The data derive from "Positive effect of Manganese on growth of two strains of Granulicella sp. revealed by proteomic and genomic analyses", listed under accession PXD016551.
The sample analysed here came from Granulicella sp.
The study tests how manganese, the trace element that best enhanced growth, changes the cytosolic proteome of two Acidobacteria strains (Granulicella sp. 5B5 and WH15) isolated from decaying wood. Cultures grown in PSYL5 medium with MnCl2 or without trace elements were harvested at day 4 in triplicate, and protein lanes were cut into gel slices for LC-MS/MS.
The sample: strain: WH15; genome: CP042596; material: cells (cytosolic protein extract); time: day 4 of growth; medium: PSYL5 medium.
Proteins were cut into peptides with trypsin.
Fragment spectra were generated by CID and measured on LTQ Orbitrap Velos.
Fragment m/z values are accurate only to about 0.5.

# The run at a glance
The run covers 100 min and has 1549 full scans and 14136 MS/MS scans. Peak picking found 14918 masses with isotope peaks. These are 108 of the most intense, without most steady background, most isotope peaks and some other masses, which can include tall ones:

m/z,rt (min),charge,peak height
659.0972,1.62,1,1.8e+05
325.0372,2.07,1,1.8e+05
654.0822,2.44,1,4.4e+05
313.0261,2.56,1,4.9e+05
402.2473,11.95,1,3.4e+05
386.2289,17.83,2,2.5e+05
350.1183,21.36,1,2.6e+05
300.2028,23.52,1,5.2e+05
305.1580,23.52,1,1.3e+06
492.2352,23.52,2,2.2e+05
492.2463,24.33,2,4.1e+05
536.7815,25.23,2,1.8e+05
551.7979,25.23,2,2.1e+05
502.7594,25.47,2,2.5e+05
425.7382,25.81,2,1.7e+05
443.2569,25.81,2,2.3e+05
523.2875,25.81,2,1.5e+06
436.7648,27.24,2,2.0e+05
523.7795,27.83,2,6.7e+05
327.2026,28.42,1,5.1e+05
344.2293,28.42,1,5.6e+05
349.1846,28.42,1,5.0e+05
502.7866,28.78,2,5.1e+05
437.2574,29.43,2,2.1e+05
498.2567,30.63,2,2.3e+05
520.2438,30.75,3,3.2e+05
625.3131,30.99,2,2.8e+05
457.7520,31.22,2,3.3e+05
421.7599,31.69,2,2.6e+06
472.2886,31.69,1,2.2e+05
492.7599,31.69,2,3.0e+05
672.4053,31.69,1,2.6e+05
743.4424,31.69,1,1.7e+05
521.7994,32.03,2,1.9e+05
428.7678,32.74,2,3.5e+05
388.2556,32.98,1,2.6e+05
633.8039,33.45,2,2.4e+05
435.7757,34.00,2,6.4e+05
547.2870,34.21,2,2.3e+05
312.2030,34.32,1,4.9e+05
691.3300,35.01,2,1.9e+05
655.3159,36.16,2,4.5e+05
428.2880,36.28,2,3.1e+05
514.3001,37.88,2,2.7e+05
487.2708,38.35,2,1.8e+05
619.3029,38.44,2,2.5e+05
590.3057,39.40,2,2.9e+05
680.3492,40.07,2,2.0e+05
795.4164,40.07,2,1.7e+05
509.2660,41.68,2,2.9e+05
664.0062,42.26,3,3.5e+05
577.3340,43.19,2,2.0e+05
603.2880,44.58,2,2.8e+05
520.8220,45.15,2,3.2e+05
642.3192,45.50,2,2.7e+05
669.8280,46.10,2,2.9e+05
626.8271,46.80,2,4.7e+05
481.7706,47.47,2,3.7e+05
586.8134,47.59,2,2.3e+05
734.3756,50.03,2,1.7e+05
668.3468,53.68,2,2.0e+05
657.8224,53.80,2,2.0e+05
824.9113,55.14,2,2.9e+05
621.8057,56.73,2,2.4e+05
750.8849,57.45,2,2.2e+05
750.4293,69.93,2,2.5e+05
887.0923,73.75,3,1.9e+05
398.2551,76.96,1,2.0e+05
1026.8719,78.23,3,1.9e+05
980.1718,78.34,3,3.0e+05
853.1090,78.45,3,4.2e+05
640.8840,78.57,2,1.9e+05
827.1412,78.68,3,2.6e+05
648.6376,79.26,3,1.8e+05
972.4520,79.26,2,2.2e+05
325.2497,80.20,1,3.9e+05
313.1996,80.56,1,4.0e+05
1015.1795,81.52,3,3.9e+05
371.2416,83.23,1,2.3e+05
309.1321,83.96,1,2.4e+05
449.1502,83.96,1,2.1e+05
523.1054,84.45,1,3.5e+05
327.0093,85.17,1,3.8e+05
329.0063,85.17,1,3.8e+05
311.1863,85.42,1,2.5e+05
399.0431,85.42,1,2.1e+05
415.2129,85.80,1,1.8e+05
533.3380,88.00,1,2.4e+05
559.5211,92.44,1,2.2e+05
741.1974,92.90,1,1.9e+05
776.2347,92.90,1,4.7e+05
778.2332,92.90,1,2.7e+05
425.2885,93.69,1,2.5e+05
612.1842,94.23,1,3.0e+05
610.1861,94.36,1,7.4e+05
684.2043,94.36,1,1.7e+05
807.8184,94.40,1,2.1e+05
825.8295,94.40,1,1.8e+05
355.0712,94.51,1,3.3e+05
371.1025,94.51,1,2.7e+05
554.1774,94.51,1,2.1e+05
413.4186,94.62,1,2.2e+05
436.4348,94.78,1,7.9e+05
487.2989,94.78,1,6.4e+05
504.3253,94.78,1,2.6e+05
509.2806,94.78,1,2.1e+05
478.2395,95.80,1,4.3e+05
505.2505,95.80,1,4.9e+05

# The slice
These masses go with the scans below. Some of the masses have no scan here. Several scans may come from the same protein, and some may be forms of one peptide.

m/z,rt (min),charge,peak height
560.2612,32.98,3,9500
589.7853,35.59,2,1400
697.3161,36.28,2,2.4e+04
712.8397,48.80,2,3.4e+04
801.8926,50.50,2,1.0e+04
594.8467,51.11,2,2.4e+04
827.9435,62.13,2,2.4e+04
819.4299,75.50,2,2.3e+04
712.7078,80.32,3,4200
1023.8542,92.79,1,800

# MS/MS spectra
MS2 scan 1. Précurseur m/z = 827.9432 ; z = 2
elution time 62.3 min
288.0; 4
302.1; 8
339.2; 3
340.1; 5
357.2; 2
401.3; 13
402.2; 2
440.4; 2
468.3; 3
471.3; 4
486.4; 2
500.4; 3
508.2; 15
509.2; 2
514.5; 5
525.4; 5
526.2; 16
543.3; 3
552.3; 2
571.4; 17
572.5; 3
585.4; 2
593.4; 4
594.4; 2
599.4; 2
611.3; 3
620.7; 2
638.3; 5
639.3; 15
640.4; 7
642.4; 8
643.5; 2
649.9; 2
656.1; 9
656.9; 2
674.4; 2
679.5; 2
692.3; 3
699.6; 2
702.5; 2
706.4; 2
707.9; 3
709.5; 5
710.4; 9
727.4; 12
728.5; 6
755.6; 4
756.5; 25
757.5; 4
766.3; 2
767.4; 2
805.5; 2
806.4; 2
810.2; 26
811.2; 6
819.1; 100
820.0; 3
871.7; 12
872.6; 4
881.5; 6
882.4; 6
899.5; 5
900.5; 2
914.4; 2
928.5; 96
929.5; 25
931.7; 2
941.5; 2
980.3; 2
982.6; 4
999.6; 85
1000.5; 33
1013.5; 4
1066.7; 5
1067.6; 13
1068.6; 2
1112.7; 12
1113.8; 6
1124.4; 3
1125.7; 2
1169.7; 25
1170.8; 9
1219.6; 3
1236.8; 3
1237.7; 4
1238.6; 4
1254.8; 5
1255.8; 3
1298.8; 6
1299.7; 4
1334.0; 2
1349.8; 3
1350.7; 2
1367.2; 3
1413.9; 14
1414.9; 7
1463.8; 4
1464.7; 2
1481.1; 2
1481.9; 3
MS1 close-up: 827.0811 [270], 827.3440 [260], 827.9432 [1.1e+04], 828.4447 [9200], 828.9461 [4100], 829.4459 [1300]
Sequence: QLDEGLAGDNAGLLLR
Confidence in the match: confident
Marked peaks: 819.1: precursor-H2O^2; 928.5: y9; 999.6: y10; 1000.5: y10 iso1; 1169.7: y12; 929.5: y9 iso1; 756.5: y7; 571.4: y5; 526.2: b5-NH3; 639.3: b6-NH3; 1413.9: y14; 1067.6: b11-NH3; 401.3: y3; 727.4: b7; 1112.7: y11; 871.7: y8; 1170.8: y12 iso1; 710.4: b7-NH3; 642.4: y6; 1414.9: y14 iso1; 640.4: b6-NH3 iso1; 1298.8: y13; 728.5: b7 iso1; 881.5: b9-H2O; 1113.8: y11 iso1; 514.5: y4; 638.3: b6-H2O; 709.5: b7-H2O; 525.4: b5-H2O; 899.5: b9; 872.6: y8 iso1; 982.6: y10-NH3; 1237.7: b13-NH3; 757.5: y7 iso1; 1013.5: b10; 1299.7: y13 iso1; 1463.8: b15-NH3; 1238.6: b13-NH3 iso1; 572.5: y5 iso1; 339.2: b3-H2O; 543.3: b5; 1124.4: b12-NH3; 500.4: y10^2; 468.3: b4-H2O; 767.4: b8-NH3; 402.2: y3 iso1; 649.9: y13^2; 357.2: b3; 1464.7: b15-NH3 iso1; 1068.6: b11-NH3 iso1; 766.3: b8-H2O; 900.5: b9 iso1; 643.5: y6 iso1

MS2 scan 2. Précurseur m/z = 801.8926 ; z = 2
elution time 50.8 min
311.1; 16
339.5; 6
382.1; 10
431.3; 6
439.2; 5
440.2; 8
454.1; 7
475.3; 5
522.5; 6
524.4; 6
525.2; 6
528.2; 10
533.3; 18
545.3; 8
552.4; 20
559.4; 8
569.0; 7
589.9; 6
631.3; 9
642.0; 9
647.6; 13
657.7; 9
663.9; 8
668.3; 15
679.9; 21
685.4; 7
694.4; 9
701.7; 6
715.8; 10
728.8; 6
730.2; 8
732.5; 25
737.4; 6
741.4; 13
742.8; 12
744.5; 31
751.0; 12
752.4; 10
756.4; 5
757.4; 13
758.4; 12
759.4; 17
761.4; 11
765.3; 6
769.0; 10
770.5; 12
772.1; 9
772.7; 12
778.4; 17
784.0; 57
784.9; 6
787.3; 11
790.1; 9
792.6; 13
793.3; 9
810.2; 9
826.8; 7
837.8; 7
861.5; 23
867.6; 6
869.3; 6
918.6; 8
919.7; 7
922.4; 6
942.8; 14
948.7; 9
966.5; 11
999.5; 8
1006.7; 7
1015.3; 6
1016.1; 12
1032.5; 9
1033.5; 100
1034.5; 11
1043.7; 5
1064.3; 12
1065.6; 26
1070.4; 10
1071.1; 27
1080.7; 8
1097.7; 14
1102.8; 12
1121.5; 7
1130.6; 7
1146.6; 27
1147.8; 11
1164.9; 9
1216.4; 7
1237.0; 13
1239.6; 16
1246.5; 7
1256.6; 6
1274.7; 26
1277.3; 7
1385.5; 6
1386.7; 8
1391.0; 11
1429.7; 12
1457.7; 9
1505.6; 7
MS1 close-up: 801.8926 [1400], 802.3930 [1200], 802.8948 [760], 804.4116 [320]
Sequence: GSALGALN[+0.9840]GEAQWEAK
Confidence in the match: confident
Marked peaks: 1033.5: y9; 1146.6: y10; 1274.7: y12; 732.5: y6; 861.5: y7; 552.4: b7-H2O; 533.3: y4; 1239.6: b13-NH3; 1034.5: y9 iso1; 793.3: precursor-H2O^2; 918.6: y8; 685.4: b8; 439.2: b6-H2O

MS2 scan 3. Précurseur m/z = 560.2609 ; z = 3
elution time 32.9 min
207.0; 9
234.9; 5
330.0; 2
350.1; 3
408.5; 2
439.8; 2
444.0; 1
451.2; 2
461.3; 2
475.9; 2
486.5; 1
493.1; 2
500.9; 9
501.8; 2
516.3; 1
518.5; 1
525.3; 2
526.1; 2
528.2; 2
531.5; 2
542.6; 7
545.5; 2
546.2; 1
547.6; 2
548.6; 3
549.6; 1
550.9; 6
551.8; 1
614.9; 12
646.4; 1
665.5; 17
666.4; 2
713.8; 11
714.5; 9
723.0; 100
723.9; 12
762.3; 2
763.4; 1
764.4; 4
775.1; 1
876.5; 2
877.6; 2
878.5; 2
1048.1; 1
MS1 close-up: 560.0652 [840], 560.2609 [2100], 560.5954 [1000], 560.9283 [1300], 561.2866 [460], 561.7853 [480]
Sequence: SFDTIDNAPEERER
Confidence in the match: probable
Marked peaks: 723.0: y12^2; 665.5: y11^2; 614.9: y10^2; 713.8: y12-H2O^2; 207.0: a2; 500.9: y8^2; 234.9: b2; 350.1: b3; 451.2: b4; 531.5: y13^3; 408.5: y6^2

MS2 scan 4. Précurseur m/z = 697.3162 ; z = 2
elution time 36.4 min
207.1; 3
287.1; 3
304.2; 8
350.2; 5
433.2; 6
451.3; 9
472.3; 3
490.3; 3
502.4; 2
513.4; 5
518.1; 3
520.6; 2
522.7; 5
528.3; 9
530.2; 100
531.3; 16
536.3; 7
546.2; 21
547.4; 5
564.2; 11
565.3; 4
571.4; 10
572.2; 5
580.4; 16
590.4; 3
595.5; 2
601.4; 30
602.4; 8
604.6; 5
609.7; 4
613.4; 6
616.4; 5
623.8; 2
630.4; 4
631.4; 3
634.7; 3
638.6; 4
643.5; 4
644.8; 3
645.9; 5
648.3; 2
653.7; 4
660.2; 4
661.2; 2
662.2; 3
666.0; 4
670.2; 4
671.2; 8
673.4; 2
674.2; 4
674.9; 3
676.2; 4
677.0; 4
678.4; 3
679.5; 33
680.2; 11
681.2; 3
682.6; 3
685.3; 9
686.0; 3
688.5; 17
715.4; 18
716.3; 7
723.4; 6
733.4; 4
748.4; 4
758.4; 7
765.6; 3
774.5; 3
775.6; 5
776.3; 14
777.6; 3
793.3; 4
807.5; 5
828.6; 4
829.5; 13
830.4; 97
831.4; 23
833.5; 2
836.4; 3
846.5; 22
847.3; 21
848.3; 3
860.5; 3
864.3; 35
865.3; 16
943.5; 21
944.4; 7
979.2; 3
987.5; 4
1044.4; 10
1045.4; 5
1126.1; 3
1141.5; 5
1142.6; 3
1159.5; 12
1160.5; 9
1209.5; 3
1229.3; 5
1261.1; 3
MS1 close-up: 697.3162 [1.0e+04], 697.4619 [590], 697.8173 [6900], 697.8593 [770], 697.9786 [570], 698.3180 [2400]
Against scan 3, the neutral mass is about 285.14 Da lighter. Recurring here: that scan's b3 and b4. Shifted by that mass, divided by the ion's charge: scan 3's y12^2 to 580.4 (y10^2 here).
Sequence: SFDTIDNAPEER
Confidence in the match: confident
Marked peaks: 530.2: y4; 830.4: y7; 864.3: b8; 679.5: b6; 601.4: y5; 831.4: y7 iso1; 846.5: b8-H2O; 546.2: b5-H2O; 943.5: y8; 715.4: y6; 688.5: precursor-H2O^2; 531.3: y4 iso1; 580.4: y10^2; 865.3: b8 iso1; 776.3: b7-NH3; 1159.5: y10; 564.2: b5; 571.4: y10-H2O^2; 1044.4: y9; 451.3: b4; 1160.5: y10 iso1; 602.4: y5 iso1; 304.2: y2; 716.3: y6 iso1; 536.3: a5; 1141.5: y10-H2O; 1045.4: y9 iso1; 350.2: b3; 793.3: b7; 565.3: b5 iso1; 287.1: y2-NH3; 207.1: a2

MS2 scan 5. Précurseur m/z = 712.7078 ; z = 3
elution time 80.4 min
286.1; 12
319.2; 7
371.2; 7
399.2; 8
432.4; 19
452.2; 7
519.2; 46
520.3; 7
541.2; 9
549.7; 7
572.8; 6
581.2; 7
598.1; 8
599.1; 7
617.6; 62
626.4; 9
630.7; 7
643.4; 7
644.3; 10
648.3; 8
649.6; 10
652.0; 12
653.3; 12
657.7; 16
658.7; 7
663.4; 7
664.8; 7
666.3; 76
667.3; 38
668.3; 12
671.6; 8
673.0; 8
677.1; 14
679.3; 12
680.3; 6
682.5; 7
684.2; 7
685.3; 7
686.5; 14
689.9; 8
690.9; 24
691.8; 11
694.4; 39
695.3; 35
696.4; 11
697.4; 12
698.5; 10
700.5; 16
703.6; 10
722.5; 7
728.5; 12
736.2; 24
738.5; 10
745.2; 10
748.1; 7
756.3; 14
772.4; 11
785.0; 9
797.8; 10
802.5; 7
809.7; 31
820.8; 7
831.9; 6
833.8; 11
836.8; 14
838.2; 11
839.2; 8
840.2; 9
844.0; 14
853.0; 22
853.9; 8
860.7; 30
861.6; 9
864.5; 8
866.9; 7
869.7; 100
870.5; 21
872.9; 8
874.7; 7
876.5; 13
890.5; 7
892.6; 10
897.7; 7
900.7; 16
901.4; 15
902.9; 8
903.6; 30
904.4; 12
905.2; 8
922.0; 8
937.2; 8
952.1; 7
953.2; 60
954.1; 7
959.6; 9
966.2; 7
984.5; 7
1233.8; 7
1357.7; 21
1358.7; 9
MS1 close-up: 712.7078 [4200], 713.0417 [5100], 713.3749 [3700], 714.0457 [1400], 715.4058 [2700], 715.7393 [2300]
Sequence: AVDLPFLM[+15.9949]PIEDIFSISGR
Confidence in the match: confident
Marked peaks: 869.7: y15^2; 666.3: y6; 617.6: y11^2; 953.2: b17^2; 519.2: y5; 667.3: y6 iso1; 809.7: b14^2; 860.7: y15-H2O^2; 903.6: b8; 690.9: y12^2; 736.2: b13^2; 853.0: b15^2; 1357.7: b12; 432.4: y4; 900.7: b16-H2O^2; 756.3: b7; 844.0: b15-H2O^2; 876.5: y8-H2O; 904.4: b8 iso1; 286.1: b3; 679.3: b12^2; 728.5: a7; 738.5: b7-H2O or y13-H2O^2; 1358.7: b12 iso1; 648.3: y6-H2O; 399.2: b4; 643.4: b6; 1233.8: y11; 319.2: y3; 520.3: y5 iso1

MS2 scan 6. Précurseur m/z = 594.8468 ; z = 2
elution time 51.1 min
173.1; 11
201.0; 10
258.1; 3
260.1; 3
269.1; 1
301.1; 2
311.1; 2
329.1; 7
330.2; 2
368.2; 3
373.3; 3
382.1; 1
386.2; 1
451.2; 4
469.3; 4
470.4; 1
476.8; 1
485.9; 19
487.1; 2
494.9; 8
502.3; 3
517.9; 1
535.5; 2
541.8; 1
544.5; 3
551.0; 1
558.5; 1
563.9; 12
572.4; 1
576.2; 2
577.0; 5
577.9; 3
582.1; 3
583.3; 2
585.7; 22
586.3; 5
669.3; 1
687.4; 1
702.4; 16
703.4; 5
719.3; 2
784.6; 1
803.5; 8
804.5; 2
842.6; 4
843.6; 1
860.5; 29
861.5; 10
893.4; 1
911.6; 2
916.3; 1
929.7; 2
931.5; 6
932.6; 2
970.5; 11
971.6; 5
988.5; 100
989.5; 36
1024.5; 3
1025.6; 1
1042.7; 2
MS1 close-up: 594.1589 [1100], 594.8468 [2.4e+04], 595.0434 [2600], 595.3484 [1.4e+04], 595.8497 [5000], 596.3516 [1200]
Sequence: TVGAGTISEIIK
Confidence in the match: confident
Marked peaks: 988.5: y10; 989.5: y10 iso1; 860.5: y8; 585.7: precursor-H2O^2; 485.9: y10-H2O^2; 702.4: y6; 970.5: y10-H2O; 173.1: a2; 201.0: b2; 861.5: y8 iso1; 494.9: y10^2; 803.5: y7; 329.1: b4; 931.5: y9; 971.6: y10-H2O iso1; 703.4: y6 iso1; 469.3: b6-H2O; 842.6: y8-H2O; 1024.5: b11-H2O; 502.3: y4; 258.1: b3; 368.2: b5-H2O; 544.5: y11^2; 260.1: y2; 373.3: y3; 301.1: a4; 911.6: b10-H2O; 804.5: y7 iso1; 932.6: y9 iso1; 1025.6: b11-H2O iso1; 687.4: b8; 843.6: y8-H2O iso1; 470.4: b6-H2O iso1

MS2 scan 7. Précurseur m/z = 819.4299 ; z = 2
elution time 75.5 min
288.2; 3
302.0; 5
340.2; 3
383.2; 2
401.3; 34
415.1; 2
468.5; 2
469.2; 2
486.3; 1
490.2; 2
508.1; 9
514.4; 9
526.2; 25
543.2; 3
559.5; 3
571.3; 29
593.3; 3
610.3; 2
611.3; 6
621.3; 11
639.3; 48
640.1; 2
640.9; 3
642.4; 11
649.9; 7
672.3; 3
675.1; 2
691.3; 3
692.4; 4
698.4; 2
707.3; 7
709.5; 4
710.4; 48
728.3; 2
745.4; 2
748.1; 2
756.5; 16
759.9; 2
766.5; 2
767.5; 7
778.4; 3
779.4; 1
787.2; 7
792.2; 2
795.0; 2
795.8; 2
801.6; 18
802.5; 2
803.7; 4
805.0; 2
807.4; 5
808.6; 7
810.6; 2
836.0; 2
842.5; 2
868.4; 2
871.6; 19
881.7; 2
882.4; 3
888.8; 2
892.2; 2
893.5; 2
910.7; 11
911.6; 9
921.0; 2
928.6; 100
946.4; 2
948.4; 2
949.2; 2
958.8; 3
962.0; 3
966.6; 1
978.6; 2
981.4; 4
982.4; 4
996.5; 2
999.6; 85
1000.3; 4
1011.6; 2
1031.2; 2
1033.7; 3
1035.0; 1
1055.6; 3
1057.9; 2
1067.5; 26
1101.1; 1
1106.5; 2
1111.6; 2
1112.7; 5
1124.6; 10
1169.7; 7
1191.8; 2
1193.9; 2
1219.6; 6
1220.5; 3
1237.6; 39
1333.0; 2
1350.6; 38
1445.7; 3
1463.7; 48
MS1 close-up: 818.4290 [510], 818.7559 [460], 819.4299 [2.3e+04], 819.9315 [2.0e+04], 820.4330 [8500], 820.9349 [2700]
Against scan 1, the neutral mass is about 17.03 Da lighter. The peaks in common include scan 1's y6, y7, y8, y9, y10, y11, y12 and y13^2. Shifted by that mass: scan 1's b3 to 340.2, b5 to 526.2, b7 to 710.4, b9 to 882.4, b10 to 996.5.
Sequence: [-17.0265]-QLDEGLAGDNAGLLLR
Confidence in the match: confident
Marked peaks: 928.6: y9; 999.6: y10; 710.4: b7; 639.3: b6; 1463.7: b15; 1237.6: b13; 1350.6: b14; 401.3: y3; 571.3: y5; 1067.5: b11; 526.2: b5; 871.6: y8; 756.5: y7; 621.3: b6-H2O; 642.4: y6; 1124.6: b12; 514.4: y4; 508.1: b5-H2O; 707.3: y14^2; 1169.7: y12; 767.5: b8; 649.9: y13^2; 611.3: a6; 1219.6: b13-H2O; 1112.7: y11; 982.4: y10-NH3; 692.4: b7-H2O; 882.4: b9; 288.2: y2; 1445.7: b15-H2O; 340.2: b3; 810.6: precursor-H2O^2; 1106.5: b12-H2O; 996.5: b10

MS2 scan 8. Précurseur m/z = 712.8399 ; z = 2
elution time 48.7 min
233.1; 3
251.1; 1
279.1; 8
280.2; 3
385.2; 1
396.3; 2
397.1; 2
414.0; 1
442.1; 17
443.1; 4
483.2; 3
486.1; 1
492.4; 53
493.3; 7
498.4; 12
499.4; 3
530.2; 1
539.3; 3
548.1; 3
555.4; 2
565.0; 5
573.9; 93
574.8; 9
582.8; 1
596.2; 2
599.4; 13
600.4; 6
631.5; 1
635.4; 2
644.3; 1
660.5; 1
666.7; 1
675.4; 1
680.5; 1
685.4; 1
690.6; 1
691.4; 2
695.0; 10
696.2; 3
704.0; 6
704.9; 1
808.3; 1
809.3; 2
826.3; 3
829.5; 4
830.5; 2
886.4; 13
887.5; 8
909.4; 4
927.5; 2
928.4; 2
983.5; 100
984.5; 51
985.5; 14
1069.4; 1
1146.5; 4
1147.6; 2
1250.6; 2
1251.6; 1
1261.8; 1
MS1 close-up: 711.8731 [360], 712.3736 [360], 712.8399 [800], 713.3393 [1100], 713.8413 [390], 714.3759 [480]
Sequence: YDYPGDDTPIIR
Confidence in the match: confident
Marked peaks: 983.5: y9; 573.9: y10^2; 492.4: y9^2; 984.5: y9 iso1; 442.1: b3; 886.4: y8; 599.4: y5; 498.4: y4; 279.1: b2; 887.5: y8 iso1; 704.0: precursor-H2O^2; 600.4: y5 iso1; 565.0: y10-H2O^2; 443.1: b3 iso1; 1146.5: y10; 909.4: b8-H2O; 829.5: y7; 499.4: y4 iso1; 539.3: b4; 483.2: y9-H2O^2; 826.3: b7; 927.5: b8; 1147.6: y10 iso1; 830.5: y7 iso1; 1250.6: b11; 1251.6: b11 iso1

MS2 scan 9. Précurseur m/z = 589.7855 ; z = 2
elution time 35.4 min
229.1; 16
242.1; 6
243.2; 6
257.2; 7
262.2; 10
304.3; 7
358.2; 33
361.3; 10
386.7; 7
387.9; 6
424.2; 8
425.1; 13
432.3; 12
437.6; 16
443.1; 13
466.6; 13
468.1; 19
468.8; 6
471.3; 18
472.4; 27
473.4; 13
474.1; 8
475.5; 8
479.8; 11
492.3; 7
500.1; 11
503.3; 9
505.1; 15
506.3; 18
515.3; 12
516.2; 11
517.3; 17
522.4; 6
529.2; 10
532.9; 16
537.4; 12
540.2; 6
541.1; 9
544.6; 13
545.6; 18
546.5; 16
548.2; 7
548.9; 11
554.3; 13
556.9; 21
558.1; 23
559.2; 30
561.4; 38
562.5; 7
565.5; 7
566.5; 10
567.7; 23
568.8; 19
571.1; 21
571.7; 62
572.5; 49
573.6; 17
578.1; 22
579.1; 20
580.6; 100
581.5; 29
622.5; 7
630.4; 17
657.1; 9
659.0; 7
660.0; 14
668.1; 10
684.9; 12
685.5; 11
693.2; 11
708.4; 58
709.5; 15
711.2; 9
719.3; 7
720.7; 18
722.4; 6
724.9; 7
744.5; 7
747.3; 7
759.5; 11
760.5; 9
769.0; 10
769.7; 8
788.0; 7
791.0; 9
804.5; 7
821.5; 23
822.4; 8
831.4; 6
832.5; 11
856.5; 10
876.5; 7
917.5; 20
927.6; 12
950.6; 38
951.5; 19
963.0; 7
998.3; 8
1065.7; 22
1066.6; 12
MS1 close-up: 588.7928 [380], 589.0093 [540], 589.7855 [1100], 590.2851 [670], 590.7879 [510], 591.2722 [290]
Sequence: IDELM[+15.9949]EAVDK
Confidence in the match: confident
Marked peaks: 580.6: precursor-H2O^2; 708.4: y6; 561.4: y5; 950.6: y8; 358.2: b3; 821.5: y7; 917.5: b8; 951.5: y8 iso1; 471.3: b4; 229.1: b2; 709.5: y6 iso1; 432.3: y4; 361.3: y3; 262.2: y2; 822.4: y7 iso1; 804.5: y7-NH3; 747.3: b6; 562.5: y5 iso1

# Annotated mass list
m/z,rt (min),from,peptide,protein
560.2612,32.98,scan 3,SFDTIDNAPEERER,tuf
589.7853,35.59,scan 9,IDELM[+15.9949]EAVDK,tuf
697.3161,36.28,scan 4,SFDTIDNAPEER,tuf
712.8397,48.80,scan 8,YDYPGDDTPIIR,a variant or close relative of tuf
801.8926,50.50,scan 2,GSALGALN[+0.9840]GEAQWEAK,tuf
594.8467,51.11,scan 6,TVGAGTISEIIK,tuf
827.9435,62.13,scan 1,QLDEGLAGDNAGLLLR,tuf
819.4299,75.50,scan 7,[-17.0265]-QLDEGLAGDNAGLLLR,tuf
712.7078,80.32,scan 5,AVDLPFLM[+15.9949]PIEDIFSISGR,tuf
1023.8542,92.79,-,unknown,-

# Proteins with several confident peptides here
- Scans 1, 2, 3, 4, 5, 6, 7, 8 and 9: 8 peptides of Elongation factor Tu (tuf, A0A7W7ZAR6, Granulicella aggregans) or of its close relatives.